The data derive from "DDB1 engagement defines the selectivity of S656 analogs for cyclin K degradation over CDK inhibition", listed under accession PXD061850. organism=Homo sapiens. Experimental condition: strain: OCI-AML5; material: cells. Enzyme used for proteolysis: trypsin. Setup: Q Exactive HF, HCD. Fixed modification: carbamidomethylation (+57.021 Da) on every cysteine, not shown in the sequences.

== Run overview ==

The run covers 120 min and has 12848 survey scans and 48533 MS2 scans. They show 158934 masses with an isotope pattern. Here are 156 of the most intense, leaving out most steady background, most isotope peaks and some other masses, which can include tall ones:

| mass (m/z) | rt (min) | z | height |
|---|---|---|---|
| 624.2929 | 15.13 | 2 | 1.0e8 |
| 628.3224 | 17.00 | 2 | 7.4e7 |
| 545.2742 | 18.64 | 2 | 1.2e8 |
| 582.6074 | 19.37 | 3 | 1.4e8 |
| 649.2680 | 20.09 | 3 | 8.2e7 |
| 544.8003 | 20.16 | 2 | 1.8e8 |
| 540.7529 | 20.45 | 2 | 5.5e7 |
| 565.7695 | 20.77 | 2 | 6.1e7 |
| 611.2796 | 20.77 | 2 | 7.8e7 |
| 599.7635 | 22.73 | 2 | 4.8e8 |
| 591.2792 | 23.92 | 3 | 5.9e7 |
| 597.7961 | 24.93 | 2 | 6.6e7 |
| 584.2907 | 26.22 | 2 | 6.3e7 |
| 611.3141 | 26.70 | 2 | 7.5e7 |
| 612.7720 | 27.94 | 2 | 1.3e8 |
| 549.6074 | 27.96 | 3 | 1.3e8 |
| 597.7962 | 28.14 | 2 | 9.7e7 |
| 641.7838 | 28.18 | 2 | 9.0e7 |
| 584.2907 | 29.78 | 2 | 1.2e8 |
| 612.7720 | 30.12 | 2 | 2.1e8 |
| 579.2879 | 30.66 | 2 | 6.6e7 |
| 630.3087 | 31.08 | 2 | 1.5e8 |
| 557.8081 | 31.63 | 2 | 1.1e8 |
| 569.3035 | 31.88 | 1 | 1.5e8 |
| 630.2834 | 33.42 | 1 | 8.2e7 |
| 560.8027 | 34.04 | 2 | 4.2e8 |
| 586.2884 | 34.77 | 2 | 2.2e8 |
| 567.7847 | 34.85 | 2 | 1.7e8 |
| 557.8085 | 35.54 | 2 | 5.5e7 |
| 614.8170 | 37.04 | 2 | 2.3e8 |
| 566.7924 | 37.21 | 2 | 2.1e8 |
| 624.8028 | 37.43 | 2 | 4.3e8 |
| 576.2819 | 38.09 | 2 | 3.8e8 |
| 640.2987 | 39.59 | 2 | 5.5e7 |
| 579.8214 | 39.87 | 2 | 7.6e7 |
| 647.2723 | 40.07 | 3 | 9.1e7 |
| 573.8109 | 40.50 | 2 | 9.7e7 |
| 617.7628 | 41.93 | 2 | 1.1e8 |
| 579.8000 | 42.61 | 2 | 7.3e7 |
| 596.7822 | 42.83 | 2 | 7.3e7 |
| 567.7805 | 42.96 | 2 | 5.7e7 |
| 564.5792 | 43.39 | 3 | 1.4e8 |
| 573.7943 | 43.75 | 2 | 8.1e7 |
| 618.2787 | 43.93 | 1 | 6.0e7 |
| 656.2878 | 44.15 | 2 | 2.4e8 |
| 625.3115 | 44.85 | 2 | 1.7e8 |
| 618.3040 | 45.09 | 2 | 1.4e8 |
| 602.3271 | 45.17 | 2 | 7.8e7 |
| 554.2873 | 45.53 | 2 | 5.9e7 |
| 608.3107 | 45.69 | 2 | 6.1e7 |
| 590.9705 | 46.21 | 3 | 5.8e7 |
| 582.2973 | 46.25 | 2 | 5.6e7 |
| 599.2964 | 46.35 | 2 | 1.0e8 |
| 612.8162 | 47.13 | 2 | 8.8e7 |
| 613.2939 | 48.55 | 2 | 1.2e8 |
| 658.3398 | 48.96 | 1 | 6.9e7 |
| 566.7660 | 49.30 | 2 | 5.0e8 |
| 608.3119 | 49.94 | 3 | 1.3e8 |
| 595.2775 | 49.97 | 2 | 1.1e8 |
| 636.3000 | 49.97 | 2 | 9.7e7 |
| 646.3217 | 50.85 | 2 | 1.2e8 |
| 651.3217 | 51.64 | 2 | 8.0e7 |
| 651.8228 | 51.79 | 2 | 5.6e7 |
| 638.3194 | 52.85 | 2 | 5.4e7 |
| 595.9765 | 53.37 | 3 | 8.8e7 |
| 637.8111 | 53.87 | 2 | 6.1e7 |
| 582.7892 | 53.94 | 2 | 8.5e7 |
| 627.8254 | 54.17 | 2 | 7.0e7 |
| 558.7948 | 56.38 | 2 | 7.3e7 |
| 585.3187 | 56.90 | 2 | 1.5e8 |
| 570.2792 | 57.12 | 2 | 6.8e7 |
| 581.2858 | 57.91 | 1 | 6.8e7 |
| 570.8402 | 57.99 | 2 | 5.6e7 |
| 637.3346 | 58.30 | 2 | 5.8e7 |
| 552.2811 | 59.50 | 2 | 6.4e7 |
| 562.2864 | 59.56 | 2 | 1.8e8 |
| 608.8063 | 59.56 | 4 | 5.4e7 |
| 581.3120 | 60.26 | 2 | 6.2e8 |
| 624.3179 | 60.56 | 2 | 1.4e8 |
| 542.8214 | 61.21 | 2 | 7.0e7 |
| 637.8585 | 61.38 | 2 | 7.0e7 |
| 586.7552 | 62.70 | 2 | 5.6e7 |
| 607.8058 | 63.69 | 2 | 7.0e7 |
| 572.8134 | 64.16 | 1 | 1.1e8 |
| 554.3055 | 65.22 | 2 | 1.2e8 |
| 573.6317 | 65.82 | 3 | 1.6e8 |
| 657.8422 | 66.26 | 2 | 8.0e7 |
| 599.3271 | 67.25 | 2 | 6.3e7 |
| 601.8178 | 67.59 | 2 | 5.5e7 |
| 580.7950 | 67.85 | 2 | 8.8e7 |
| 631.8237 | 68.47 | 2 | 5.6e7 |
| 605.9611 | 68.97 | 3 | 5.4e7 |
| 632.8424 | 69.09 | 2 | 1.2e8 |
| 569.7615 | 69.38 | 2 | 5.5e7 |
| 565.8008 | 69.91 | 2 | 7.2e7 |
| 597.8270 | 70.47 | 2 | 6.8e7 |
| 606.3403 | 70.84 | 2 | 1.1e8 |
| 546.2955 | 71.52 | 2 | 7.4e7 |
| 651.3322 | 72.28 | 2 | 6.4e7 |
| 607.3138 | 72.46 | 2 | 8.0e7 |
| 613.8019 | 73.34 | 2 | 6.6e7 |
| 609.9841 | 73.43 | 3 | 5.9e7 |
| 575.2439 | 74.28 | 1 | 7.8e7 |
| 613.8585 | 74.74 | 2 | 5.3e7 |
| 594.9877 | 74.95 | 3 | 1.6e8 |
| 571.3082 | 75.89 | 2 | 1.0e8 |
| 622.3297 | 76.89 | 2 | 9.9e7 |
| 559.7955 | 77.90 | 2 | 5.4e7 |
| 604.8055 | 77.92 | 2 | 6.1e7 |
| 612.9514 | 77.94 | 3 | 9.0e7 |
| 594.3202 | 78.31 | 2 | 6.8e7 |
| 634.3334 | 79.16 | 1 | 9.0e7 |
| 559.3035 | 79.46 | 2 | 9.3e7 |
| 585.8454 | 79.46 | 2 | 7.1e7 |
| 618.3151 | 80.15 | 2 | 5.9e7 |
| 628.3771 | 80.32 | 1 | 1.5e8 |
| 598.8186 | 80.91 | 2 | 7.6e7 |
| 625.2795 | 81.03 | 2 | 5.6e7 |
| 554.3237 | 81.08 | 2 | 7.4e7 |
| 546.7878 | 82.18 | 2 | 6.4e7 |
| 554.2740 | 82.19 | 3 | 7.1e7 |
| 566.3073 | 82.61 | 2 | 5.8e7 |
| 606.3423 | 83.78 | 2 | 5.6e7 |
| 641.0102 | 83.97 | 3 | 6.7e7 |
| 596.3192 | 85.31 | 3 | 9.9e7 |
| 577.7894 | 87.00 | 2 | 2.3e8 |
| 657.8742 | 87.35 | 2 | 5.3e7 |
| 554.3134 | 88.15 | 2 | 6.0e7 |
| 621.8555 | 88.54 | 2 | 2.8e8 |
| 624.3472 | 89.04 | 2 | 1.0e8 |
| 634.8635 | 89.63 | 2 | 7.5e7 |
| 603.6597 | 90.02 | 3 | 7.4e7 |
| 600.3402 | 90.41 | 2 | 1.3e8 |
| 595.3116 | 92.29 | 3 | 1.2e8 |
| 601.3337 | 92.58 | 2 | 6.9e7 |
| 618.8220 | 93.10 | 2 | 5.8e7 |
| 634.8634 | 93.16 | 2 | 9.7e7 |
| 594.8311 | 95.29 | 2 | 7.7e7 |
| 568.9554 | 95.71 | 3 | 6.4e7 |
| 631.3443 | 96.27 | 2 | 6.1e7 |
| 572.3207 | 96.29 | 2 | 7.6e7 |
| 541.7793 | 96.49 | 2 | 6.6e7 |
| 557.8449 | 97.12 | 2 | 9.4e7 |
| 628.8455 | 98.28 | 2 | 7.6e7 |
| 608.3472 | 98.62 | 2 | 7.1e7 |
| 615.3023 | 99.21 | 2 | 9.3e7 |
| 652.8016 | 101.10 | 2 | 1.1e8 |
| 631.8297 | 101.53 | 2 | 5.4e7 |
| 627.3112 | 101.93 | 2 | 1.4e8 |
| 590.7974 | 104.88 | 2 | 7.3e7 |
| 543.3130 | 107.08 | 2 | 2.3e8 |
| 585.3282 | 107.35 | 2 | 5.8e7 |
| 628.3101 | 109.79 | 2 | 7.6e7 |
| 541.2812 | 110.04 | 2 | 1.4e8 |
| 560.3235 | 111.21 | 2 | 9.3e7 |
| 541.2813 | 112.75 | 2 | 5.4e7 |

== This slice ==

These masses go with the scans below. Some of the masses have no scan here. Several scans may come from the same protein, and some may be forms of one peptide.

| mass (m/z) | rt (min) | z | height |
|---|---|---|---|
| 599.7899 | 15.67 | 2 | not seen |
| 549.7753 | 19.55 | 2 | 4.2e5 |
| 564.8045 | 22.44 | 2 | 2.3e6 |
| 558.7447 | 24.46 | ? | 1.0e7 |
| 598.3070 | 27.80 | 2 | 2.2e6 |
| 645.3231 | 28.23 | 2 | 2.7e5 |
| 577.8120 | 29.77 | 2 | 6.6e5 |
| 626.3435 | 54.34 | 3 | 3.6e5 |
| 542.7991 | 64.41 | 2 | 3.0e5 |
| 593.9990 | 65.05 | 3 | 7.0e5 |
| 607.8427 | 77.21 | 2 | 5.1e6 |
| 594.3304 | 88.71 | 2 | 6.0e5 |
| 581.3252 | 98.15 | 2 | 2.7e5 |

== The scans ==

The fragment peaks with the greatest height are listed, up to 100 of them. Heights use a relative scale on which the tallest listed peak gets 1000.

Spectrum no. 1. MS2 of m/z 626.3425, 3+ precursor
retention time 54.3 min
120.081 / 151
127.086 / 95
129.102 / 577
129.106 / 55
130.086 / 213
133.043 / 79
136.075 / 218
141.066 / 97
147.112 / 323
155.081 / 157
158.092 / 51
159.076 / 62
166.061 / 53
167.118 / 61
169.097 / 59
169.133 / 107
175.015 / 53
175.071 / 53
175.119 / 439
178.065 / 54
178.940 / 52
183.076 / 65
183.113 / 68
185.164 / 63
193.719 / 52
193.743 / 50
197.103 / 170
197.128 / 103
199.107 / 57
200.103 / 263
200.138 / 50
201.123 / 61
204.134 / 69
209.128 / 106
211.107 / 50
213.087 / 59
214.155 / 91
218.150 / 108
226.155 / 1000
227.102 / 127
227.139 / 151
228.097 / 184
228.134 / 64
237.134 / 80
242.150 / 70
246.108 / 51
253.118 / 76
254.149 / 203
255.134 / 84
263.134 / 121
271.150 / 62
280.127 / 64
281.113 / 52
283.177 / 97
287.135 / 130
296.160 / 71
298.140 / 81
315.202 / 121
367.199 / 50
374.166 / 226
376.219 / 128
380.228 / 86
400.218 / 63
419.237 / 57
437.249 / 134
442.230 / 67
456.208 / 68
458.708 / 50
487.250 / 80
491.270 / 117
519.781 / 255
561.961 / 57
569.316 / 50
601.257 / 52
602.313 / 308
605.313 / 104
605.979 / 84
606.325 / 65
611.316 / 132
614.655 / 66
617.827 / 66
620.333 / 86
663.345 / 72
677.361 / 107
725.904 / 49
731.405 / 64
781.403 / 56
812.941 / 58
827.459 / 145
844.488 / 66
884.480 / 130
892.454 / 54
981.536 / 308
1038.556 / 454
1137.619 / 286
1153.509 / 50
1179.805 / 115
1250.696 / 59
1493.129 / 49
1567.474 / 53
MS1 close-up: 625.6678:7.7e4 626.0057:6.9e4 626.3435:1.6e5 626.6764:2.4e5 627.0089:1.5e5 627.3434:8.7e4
Call: (+26)-NISSAQIVGPGPKPEASAK
Confidence: likely, 75%
Also possible: none of these, long shot, 25%
Fragment assignments: 129.102 -> y_1-H2O, 130.086 -> y_1-NH3, 141.066 -> b_1, 147.112 -> y_1, 200.138 -> y_2-H2O, 201.123 -> y_2-NH3, 218.150 -> y_2, 226.155 -> a_2, 228.097 -> internal SSA-H2O, 246.108 -> internal SSA, 254.149 -> b_2, 280.127 -> internal PEA-H2O, 283.177 -> internal GPK, 287.135 -> internal SAQ, 298.140 -> internal PEA, 374.166 -> internal SSAQ, 376.219 -> y_4, 380.228 -> internal PGPK, 400.218 -> internal SAQI, 456.208 -> internal PEASA, 487.250 -> y_5-H2O, 491.270 -> y_10 2+, 519.781 -> y_11 2+, 569.316 -> y_12 2+, 602.313 -> y_6, 606.325 -> internal PGPKPE, 620.333 -> precursor-H2O 3+, 827.459 -> y_8, 884.480 -> y_9, 981.536 -> y_10, 1038.556 -> y_11, 1137.619 -> y_12, 1250.696 -> y_13

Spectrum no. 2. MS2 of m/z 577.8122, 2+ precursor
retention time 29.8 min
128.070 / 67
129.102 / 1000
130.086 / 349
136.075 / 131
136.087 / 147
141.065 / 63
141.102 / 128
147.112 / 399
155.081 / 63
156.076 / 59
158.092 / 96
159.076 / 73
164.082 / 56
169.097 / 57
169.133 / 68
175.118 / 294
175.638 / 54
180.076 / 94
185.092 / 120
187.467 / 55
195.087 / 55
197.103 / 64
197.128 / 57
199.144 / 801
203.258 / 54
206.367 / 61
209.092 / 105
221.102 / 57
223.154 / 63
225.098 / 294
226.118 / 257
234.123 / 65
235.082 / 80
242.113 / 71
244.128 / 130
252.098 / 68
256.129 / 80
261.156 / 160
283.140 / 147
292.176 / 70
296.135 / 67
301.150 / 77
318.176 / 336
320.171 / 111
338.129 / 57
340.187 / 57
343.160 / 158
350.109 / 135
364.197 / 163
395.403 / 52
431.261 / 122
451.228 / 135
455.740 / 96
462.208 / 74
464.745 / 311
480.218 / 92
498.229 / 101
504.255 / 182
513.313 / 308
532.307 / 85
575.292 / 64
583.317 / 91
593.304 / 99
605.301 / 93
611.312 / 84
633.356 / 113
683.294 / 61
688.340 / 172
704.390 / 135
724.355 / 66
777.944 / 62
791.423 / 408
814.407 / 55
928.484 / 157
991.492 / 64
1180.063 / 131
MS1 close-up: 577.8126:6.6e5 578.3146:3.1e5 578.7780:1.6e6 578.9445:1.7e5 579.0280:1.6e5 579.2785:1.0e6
Call: (+26)-SLHSATTIGNK
Confidence: very likely, 90%
Also possible: none close
Fragment assignments: 129.102 -> y_1-H2O, 130.086 -> y_1-NH3, 141.065 -> internal SA-H2O, 147.112 -> y_1, 159.076 -> internal SA, 197.103 -> internal HS-CO, 199.144 -> a_2, 225.098 -> internal HS, 244.128 -> y_2-NH3, 261.156 -> y_2, 296.135 -> internal HSA, 301.150 -> y_3-NH3, 318.176 -> y_3, 364.197 -> b_3, 431.261 -> y_4, 451.228 -> b_4, 455.740 -> y_9-H2O 2+, 464.745 -> y_9 2+, 504.255 -> b_5-H2O, 532.307 -> y_5, 605.301 -> b_6-H2O, 633.356 -> y_6, 704.390 -> y_7, 724.355 -> b_7, 791.423 -> y_8, 928.484 -> y_9

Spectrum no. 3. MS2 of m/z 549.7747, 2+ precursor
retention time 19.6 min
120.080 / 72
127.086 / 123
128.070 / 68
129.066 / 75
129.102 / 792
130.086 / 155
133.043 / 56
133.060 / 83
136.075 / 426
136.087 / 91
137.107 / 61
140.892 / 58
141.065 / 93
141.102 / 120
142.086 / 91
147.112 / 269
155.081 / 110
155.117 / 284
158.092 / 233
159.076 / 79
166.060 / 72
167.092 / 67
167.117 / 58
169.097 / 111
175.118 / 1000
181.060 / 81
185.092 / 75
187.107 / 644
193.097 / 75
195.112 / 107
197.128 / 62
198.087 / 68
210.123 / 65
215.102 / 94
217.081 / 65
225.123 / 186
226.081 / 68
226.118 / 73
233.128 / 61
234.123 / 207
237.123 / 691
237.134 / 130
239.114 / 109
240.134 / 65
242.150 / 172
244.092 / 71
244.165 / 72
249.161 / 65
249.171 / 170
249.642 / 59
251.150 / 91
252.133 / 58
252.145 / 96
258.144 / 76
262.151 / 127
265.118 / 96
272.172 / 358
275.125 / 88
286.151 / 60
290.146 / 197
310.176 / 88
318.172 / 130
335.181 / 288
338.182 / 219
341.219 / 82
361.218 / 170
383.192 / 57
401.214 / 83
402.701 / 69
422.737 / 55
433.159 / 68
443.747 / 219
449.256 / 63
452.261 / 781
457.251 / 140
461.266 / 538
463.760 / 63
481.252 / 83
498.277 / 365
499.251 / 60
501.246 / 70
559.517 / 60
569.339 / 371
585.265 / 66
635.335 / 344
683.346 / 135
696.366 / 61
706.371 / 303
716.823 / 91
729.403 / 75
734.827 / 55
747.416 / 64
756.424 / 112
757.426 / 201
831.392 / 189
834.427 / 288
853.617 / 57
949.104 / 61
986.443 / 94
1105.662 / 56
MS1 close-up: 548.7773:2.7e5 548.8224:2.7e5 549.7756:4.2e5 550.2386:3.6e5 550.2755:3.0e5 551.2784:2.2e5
Call: TYQAHHVSR
Confidence: near certain, 99%
Also possible: none close
Fragment assignments: 136.075 -> Y immonium, 158.092 -> y_1-NH3, 175.118 -> y_1, 237.123 -> a_2, 249.642 -> y_4 2+, 262.151 -> y_2, 265.118 -> b_2, 318.172 -> y_5 2+, 361.218 -> y_3, 481.252 -> y_4-NH3, 498.277 -> y_4, 499.251 -> y_8 2+, 635.335 -> y_5, 706.371 -> y_6, 834.427 -> y_7

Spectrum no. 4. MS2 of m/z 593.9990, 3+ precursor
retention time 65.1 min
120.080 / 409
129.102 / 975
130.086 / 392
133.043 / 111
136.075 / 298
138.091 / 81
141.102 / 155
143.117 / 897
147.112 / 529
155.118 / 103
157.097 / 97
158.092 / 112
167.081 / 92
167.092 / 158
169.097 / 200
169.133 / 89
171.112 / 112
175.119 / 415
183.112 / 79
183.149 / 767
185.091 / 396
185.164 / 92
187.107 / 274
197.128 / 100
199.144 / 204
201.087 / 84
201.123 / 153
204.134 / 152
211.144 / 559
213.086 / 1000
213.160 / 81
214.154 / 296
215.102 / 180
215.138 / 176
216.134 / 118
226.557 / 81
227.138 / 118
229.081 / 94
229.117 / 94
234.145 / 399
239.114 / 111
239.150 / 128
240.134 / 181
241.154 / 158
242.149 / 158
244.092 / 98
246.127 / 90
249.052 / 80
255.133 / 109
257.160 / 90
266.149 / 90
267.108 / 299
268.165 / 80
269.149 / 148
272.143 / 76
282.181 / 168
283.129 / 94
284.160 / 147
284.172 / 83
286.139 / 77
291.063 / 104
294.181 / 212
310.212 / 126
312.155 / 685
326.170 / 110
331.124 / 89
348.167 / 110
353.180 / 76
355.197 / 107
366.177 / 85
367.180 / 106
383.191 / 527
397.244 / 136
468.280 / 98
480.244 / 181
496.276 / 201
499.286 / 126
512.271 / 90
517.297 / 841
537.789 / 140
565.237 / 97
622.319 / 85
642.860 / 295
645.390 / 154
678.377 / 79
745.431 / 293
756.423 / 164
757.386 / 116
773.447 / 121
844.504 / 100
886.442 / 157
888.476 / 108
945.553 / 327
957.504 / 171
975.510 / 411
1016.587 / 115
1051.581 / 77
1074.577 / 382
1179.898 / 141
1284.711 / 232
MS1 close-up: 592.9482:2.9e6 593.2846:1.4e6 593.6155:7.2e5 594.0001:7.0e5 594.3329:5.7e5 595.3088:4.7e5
Call: IPDVAPIVSDQKPSVSK
Confidence: near certain, 99%
Also possible: none close
Fragment assignments: 129.102 -> y_1-H2O, 130.086 -> y_1-NH3, 147.112 -> y_1, 183.149 -> a_2, 211.144 -> b_2, 216.134 -> y_2-H2O, 234.145 -> y_2, 266.149 -> internal PSV-H2O, 268.165 -> internal VAP, 282.181 -> internal API, 284.160 -> internal PSV, 286.139 -> internal DVA, 310.212 -> internal PIV, 312.155 -> internal PDV, 326.170 -> b_3, 331.124 -> internal SDQ, 383.191 -> internal PDVA, 397.244 -> internal PIVS, 468.280 -> a_5, 480.244 -> internal PDVAP, 496.276 -> b_5, 499.286 -> y_5-H2O, 512.271 -> internal PIVSD, 517.297 -> y_5, 537.789 -> y_10 2+, 642.860 -> y_12 2+, 645.390 -> y_6, 678.377 -> y_13 2+, 756.423 -> y_7-NH3, 773.447 -> y_7, 888.476 -> y_8, 957.504 -> y_9-H2O, 975.510 -> y_9, 1074.577 -> y_10, 1284.711 -> y_12

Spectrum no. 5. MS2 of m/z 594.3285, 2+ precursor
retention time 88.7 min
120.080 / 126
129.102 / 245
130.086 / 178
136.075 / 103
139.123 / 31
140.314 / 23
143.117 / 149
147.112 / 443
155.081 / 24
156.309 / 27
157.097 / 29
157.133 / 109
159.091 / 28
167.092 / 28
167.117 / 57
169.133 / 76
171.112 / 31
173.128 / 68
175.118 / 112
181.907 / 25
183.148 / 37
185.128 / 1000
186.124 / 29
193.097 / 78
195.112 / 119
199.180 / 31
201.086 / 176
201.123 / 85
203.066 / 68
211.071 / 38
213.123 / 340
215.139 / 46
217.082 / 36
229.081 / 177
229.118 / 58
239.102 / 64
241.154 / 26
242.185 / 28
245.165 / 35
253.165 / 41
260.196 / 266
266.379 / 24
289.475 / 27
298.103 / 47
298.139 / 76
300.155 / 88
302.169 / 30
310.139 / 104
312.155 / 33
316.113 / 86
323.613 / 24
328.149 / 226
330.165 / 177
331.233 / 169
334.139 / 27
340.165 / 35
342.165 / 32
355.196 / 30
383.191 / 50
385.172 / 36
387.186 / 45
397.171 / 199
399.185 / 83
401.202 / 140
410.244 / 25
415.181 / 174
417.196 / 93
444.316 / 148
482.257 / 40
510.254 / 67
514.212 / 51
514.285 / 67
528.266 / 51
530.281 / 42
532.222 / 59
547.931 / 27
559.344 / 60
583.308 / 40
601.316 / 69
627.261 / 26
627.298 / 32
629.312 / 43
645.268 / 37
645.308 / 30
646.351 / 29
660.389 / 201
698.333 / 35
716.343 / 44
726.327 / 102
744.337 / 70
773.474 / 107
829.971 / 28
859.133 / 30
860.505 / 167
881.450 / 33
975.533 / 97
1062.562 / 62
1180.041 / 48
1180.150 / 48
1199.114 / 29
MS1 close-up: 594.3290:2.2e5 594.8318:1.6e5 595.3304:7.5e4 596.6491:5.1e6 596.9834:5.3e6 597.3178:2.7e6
Call: (+26)-VSDSLTDLALK
Confidence: very likely, 90%
Also possible: none close
Fragment assignments: 129.102 -> y_1-H2O, 130.086 -> y_1-NH3, 147.112 -> y_1, 173.128 -> internal SL-CO, 185.128 -> a_2, 195.112 -> b_2-H2O, 201.123 -> internal SL, 203.066 -> internal SD, 213.123 -> b_2, 215.139 -> internal LT, 217.082 -> internal TD, 229.118 -> internal DL, 242.185 -> y_2-H2O, 260.196 -> y_2, 300.155 -> a_3, 302.169 -> internal SLT, 310.139 -> b_3-H2O, 312.155 -> internal LTD-H2O, 328.149 -> b_3, 330.165 -> internal LTD, 331.233 -> y_3, 387.186 -> a_4, 397.171 -> b_4-H2O, 401.202 -> internal TDLA, 415.181 -> b_4, 417.196 -> internal DSLT, 444.316 -> y_4, 510.254 -> b_5-H2O, 528.266 -> b_5, 559.344 -> y_5, 601.316 -> a_6, 629.312 -> b_6, 660.389 -> y_6, 716.343 -> a_7, 726.327 -> b_7-H2O, 744.337 -> b_7, 773.474 -> y_7, 860.505 -> y_8, 975.533 -> y_9, 1062.562 -> y_10

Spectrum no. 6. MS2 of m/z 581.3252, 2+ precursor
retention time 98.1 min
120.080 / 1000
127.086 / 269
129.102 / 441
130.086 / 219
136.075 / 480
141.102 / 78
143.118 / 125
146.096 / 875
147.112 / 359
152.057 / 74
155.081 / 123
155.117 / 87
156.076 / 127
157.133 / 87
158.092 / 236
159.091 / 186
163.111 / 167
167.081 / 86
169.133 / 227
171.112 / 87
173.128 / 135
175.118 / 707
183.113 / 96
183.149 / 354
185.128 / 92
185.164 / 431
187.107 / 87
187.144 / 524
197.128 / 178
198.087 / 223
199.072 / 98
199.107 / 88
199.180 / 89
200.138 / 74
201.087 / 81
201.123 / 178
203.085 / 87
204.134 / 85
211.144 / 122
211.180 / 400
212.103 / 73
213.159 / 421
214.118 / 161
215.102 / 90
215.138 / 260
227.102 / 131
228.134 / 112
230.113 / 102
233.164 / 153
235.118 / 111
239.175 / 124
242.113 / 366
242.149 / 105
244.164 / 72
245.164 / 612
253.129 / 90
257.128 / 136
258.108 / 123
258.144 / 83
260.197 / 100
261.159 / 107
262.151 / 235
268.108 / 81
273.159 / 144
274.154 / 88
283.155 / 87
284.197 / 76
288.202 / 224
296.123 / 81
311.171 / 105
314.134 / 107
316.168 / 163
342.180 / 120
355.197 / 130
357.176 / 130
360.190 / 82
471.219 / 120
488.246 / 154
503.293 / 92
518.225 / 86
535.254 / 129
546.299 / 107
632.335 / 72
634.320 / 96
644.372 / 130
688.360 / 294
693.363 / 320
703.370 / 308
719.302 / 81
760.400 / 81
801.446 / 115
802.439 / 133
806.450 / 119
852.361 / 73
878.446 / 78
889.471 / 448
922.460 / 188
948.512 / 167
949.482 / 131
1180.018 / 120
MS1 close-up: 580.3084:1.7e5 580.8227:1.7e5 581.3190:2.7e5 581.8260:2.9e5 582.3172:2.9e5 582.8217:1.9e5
Call: VLAMLVQEMK
Confidence: very likely, 90%
Also possible: none close
Fragment assignments: 129.102 -> y_1-H2O, 130.086 -> y_1-NH3, 147.112 -> y_1, 185.164 -> a_2, 213.159 -> b_2, 284.197 -> b_3, 518.225 -> y_4-NH3, 535.254 -> y_4, 634.320 -> y_5, 878.446 -> y_7, 949.482 -> y_8

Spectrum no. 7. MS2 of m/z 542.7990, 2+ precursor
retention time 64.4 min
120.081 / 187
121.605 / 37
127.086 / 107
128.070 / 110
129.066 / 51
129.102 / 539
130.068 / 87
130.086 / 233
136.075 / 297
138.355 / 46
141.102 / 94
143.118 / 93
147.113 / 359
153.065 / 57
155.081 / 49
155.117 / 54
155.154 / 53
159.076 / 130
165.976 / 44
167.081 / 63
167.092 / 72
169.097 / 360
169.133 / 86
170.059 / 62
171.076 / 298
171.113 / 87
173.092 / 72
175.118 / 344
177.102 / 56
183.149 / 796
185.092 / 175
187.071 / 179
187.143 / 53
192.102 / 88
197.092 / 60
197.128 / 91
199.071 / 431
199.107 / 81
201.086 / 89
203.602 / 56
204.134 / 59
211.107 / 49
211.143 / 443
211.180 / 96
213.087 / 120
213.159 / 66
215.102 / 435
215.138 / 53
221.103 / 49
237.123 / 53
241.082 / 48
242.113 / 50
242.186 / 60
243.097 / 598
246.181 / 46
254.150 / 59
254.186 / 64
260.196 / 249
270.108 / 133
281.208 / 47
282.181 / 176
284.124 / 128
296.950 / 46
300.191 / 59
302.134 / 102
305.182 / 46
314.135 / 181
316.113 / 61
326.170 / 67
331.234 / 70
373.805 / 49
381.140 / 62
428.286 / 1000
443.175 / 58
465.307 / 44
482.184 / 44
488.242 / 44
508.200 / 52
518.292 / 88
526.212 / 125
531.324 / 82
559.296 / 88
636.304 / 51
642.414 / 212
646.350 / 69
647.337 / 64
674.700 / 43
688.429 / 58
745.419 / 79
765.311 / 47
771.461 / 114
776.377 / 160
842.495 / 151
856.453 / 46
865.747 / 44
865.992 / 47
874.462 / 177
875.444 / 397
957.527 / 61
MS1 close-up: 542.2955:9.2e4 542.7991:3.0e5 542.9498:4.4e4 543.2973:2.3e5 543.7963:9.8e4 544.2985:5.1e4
Call: (+26)-TDAETLPALK
Confidence: very likely, 90%
Also possible: none close
Fragment assignments: 128.070 -> b_1, 129.102 -> y_1-H2O, 130.086 -> y_1-NH3, 147.113 -> y_1, 215.102 -> a_2, 242.186 -> y_2-H2O, 243.097 -> b_2, 260.196 -> y_2, 282.181 -> internal LPA, 284.124 -> internal AET-H2O, 302.134 -> internal AET, 314.135 -> b_3, 316.113 -> internal DAE, 331.234 -> y_3, 428.286 -> y_4, 443.175 -> b_4, 526.212 -> b_5-H2O, 642.414 -> y_6, 771.461 -> y_7, 842.495 -> y_8, 957.527 -> y_9

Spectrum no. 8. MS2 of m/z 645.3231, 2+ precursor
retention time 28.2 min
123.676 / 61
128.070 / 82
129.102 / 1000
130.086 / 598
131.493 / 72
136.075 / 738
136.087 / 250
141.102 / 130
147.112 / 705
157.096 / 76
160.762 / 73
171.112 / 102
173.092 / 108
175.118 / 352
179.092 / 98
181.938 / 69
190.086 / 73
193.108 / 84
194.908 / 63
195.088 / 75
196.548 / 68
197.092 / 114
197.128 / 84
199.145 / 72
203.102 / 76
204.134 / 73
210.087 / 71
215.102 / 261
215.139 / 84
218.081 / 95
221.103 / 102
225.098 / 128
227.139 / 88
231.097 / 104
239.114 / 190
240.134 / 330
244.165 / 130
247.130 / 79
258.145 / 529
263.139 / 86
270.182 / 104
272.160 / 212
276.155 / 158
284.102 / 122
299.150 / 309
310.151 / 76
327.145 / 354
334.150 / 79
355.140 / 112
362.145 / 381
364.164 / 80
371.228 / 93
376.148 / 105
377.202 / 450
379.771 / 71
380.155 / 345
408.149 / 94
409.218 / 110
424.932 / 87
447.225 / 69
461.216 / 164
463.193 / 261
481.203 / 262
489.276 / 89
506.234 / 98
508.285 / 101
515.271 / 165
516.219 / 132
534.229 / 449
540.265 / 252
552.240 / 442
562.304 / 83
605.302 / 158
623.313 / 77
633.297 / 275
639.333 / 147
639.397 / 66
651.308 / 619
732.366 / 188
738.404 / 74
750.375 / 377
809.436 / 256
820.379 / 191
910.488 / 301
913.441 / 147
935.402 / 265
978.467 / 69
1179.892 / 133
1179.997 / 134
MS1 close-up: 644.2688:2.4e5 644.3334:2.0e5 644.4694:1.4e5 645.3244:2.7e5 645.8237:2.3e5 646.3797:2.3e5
Call: (+26)-ESHTAVVYTEK
Confidence: very likely, 90%
Also possible: none close
Fragment assignments: 128.070 -> a_1, 129.102 -> y_1-H2O, 130.086 -> y_1-NH3, 136.075 -> Y immonium, 147.112 -> y_1, 171.112 -> internal AV, 173.092 -> internal TA, 199.145 -> internal VV, 203.102 -> internal TE-CO, 215.102 -> a_2, 221.103 -> internal HT-H2O, 225.098 -> internal SH, 231.097 -> internal TE, 239.114 -> internal HT, 258.145 -> y_2-H2O, 263.139 -> internal VY, 270.182 -> internal AVV, 272.160 -> internal TAV, 276.155 -> y_2, 310.151 -> internal HTA, 362.145 -> b_3-H2O, 371.228 -> internal TAVV, 377.202 -> y_3, 380.155 -> b_3, 409.218 -> internal HTAV, 463.193 -> b_4-H2O, 481.203 -> b_4, 515.271 -> y_9-H2O 2+, 534.229 -> b_5-H2O, 540.265 -> y_4, 552.240 -> b_5, 623.313 -> a_6, 633.297 -> b_6-H2O, 639.333 -> y_5, 651.308 -> b_6, 732.366 -> b_7-H2O, 738.404 -> y_6, 750.375 -> b_7, 809.436 -> y_7, 910.488 -> y_8, 913.441 -> b_8

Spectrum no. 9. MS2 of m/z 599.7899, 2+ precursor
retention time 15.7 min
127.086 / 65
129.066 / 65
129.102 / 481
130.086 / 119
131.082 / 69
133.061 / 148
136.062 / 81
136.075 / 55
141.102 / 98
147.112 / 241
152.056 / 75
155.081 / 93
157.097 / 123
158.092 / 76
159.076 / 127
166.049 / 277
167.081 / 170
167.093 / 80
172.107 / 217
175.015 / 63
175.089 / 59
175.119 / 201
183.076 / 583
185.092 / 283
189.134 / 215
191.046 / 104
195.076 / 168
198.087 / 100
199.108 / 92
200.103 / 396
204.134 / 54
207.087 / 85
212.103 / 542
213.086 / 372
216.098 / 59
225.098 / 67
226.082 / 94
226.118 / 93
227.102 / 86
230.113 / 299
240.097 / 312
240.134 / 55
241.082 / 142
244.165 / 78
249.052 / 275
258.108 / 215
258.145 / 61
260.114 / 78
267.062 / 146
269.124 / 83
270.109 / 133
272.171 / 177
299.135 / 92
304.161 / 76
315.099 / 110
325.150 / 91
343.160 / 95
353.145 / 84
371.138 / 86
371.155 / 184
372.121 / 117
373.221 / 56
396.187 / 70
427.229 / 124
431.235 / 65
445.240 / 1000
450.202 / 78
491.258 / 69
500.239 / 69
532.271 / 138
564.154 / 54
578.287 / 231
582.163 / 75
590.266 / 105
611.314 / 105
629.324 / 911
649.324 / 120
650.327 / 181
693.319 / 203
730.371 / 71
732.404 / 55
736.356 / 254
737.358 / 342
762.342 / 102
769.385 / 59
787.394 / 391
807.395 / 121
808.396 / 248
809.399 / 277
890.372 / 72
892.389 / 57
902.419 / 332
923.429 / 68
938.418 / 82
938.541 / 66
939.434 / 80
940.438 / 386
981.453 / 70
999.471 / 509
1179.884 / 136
Call: AQPDGTPSPGGSK
Confidence: near certain, 99%
Also possible: none close
Fragment assignments: 129.102 -> y_1-H2O, 130.086 -> y_1-NH3, 147.112 -> y_1, 172.107 -> a_2, 183.076 -> b_2-NH3, 200.103 -> b_2, 212.103 -> internal PGG, 270.109 -> internal PDG, 299.135 -> internal SPGG, 343.160 -> internal GTPS, 371.155 -> internal PDGT, 396.187 -> internal PSPGG, 427.229 -> y_5-H2O, 445.240 -> y_5, 500.239 -> y_11 2+, 532.271 -> y_6, 611.314 -> y_7-H2O, 629.324 -> y_7, 730.371 -> y_8, 769.385 -> y_9-H2O, 787.394 -> y_9, 902.419 -> y_10, 981.453 -> y_11-H2O, 999.471 -> y_11

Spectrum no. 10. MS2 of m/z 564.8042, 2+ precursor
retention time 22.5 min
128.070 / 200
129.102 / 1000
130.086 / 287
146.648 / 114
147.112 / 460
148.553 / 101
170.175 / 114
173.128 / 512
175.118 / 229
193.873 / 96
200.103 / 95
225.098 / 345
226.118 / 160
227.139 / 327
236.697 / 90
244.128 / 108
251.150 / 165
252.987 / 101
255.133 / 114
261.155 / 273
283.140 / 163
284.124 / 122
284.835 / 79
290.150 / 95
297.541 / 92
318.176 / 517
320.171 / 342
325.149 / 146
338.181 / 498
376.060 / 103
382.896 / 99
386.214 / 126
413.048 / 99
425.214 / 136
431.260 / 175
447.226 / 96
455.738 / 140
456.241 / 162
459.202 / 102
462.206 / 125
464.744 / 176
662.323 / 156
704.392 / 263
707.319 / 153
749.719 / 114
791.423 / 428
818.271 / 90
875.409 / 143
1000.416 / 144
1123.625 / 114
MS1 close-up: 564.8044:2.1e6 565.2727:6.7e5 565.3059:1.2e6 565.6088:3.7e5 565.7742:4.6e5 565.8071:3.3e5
Relative to scan 2, this peptide measures about 26.02 Da lighter. Recurring here: scan 2's y_1, y_2, y_3, y_4, y_7, y_8 and y_9 2+. Shifted by that mass: that scan's b_3 to 338.181, b_4 to 425.214.
Call: SLHSATTIGNK
Confidence: near certain, 99%
Also possible: none close
Fragment assignments: 129.102 -> y_1-H2O, 130.086 -> y_1-NH3, 147.112 -> y_1, 173.128 -> a_2, 225.098 -> internal HS, 244.128 -> y_2-NH3, 251.150 -> internal LH, 261.155 -> y_2, 290.150 -> b_6-H2O 2+, 318.176 -> y_3, 320.171 -> b_3-H2O, 338.181 -> b_3, 425.214 -> b_4, 431.260 -> y_4, 455.738 -> y_9-H2O 2+, 456.241 -> y_9-H2O 2+ iso1, 464.744 -> y_9 2+, 704.392 -> y_7, 791.423 -> y_8

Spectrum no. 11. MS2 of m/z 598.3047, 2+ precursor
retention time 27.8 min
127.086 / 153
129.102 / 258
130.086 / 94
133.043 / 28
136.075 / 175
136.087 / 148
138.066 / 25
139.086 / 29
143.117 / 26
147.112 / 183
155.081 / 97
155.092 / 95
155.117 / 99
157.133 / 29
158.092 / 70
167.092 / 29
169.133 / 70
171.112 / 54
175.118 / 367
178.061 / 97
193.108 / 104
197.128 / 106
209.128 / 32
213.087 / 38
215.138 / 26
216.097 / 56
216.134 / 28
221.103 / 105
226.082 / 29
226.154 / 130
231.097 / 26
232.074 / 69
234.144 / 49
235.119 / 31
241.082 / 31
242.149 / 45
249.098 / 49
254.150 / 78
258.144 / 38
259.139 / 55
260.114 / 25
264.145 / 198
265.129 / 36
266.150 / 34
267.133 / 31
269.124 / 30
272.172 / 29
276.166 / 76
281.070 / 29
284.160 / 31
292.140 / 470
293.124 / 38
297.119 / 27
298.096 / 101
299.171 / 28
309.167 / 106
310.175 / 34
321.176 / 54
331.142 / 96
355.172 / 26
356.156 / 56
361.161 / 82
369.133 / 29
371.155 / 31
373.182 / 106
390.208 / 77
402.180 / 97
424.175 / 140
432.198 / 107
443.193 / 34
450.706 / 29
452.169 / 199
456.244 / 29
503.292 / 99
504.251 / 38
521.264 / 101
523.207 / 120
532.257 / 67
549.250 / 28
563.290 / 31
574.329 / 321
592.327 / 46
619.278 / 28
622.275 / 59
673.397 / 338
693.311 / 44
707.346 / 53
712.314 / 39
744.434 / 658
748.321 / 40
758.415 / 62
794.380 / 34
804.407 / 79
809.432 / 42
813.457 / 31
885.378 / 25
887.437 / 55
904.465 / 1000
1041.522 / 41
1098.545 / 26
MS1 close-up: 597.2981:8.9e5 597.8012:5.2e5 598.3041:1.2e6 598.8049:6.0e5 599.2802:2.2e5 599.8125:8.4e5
Call: (+26)-AGHCAVAINTR
Confidence: very likely, 90%
Also possible: none close
Fragment assignments: 127.086 -> a_2, 133.043 -> C(cam) immonium, 143.117 -> internal AV-CO, 155.081 -> b_2, 158.092 -> y_1-NH3, 171.112 -> internal AV, 175.118 -> y_1, 216.097 -> internal NT, 232.074 -> internal CA, 242.149 -> internal AVA, 259.139 -> y_2-NH3, 264.145 -> a_3, 276.166 -> y_2, 292.140 -> b_3, 298.096 -> internal HC, 299.171 -> internal AIN, 331.142 -> internal CAV, 369.133 -> internal HCA, 373.182 -> y_3-NH3, 390.208 -> y_3, 402.180 -> internal CAVA, 424.175 -> a_4, 452.169 -> b_4, 503.292 -> y_4, 521.264 -> y_9 2+, 523.207 -> b_5, 574.329 -> y_5, 622.275 -> b_6, 673.397 -> y_6, 693.311 -> b_7, 744.434 -> y_7, 887.437 -> y_8-NH3, 904.465 -> y_8, 1041.522 -> y_9, 1098.545 -> y_10

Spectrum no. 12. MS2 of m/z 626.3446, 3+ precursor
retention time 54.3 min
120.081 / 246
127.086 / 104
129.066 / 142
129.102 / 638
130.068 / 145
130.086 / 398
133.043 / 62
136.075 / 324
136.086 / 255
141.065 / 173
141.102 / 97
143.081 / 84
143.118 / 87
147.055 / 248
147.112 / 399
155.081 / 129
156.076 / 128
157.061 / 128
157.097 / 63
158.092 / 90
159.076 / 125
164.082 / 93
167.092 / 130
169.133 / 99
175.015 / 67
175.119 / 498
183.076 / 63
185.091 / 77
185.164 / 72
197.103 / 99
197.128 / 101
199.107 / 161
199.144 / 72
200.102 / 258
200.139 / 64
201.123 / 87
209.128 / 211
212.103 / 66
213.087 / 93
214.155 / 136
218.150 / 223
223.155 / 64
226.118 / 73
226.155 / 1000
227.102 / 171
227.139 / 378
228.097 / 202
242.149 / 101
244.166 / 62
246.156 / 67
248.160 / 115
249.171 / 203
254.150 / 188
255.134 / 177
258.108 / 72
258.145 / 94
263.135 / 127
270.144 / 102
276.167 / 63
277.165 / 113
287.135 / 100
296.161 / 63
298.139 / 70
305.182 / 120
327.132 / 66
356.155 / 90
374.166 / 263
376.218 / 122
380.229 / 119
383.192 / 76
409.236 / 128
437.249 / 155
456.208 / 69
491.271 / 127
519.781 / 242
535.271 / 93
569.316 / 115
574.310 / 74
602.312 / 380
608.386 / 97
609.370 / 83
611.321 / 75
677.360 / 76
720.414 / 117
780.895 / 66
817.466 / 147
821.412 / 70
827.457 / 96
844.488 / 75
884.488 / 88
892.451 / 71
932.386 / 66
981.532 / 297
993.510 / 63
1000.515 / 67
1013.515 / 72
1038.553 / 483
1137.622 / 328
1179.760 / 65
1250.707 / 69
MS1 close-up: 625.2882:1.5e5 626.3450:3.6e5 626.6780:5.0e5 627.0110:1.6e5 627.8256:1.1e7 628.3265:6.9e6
Call: (+26)-NISSAQIVGPGPKPEASAK
Confidence: very likely, 90%
Also possible: none close
Fragment assignments: 129.102 -> y_1-H2O, 130.086 -> y_1-NH3, 141.065 -> b_1, 147.112 -> y_1, 200.139 -> y_2-H2O, 201.123 -> y_2-NH3, 212.103 -> internal GPG, 218.150 -> y_2, 226.155 -> a_2, 254.150 -> b_2, 287.135 -> internal SAQ, 298.139 -> internal PEA, 305.182 -> y_3, 374.166 -> internal SSAQ, 376.218 -> y_4, 380.229 -> internal PGPK, 456.208 -> internal PEASA, 491.271 -> y_10 2+, 519.781 -> y_11 2+, 569.316 -> y_12 2+, 602.312 -> y_6, 827.457 -> y_8, 884.488 -> y_9, 981.532 -> y_10, 1038.553 -> y_11, 1137.622 -> y_12, 1250.707 -> y_13

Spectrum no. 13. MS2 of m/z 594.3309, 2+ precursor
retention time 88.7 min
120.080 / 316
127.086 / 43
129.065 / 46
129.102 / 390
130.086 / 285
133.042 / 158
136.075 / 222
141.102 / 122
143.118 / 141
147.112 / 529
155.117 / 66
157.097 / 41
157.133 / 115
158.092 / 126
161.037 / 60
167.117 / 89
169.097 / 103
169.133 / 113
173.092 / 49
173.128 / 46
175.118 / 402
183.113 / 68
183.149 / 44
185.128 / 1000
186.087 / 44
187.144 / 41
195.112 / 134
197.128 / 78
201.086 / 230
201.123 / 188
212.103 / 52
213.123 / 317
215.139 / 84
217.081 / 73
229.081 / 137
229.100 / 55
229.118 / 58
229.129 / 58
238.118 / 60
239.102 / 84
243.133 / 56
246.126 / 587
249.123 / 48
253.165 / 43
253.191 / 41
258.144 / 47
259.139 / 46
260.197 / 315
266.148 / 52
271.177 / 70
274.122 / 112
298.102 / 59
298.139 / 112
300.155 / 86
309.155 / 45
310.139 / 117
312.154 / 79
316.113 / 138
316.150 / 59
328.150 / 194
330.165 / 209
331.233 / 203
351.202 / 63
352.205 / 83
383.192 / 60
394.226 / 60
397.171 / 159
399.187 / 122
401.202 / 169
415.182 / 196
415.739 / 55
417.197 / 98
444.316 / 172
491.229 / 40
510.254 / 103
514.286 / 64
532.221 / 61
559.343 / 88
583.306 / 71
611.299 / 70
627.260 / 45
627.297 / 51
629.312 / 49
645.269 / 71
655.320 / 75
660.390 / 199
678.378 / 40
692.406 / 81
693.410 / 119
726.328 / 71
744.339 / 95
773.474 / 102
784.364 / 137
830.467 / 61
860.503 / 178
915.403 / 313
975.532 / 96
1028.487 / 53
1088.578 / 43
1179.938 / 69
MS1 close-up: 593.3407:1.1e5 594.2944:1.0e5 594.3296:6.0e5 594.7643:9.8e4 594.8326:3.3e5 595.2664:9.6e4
Same precursor as scan 5 and at about the same time. The peaks in common include that scan's y_2, y_3, y_4, y_5, y_6, y_7, y_8 and y_9.
Call: (+26)-VSDSLTDLALK
Confidence: very likely, 85%
Also possible: none of these, long shot, 15%
Fragment assignments: 129.102 -> y_1-H2O, 130.086 -> y_1-NH3, 147.112 -> y_1, 185.128 -> a_2, 195.112 -> b_2-H2O, 213.123 -> b_2, 260.197 -> y_2, 298.139 -> internal DSL-H2O, 300.155 -> a_3, 310.139 -> b_3-H2O, 312.154 -> internal LTD-H2O, 316.150 -> internal DSL, 328.150 -> b_3, 330.165 -> internal LTD, 331.233 -> y_3, 397.171 -> b_4-H2O, 401.202 -> internal TDLA, 415.182 -> b_4, 417.197 -> internal DSLT, 444.316 -> y_4, 510.254 -> b_5-H2O, 559.343 -> y_5, 611.299 -> b_6-H2O, 629.312 -> b_6, 660.390 -> y_6, 726.328 -> b_7-H2O, 744.339 -> b_7, 773.474 -> y_7, 860.503 -> y_8, 975.532 -> y_9

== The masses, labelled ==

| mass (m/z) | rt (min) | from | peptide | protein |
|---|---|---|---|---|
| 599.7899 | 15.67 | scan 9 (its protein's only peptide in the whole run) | AQPDGTPSPGGSK | TTBK1 (rests on one peptide) |
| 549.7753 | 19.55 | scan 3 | TYQAHHVSR | PAPSS1 |
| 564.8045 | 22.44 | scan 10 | SLHSATTIGNK | HCFC1 |
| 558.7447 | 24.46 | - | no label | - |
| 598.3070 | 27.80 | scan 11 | (+26)-AGHCAVAINTR | HCFC1 |
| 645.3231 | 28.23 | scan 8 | (+26)-ESHTAVVYTEK | HCFC1 |
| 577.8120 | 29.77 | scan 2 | (+26)-SLHSATTIGNK | HCFC1 |
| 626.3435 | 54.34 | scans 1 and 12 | (+26)-NISSAQIVGPGPKPEASAK | IST1 |
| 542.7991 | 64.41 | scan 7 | (+26)-TDAETLPALK | PAPSS1 |
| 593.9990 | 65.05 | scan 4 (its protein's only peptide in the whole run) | IPDVAPIVSDQKPSVSK | NKTR (rests on one peptide) |
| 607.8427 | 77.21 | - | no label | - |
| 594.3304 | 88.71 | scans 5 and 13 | (+26)-VSDSLTDLALK | ASCC3 |
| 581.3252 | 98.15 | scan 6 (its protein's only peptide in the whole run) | VLAMLVQEMK | SETD1A (rests on one peptide) |

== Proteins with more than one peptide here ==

- Scans 2, 8, 10 and 11: 3 peptides of Host cell factor 1 (HCFC1, P51610). These scans cover residues 201-211, 256-266 and 323-333 of its 2035 residues.
- Scans 3 and 7: 2 peptides of Bifunctional 3'-phosphoadenosine 5'-phosphosulfate synthase 1 (PAPSS1, O43252). These scans cover residues 29-37 and 249-258 of its 624 residues.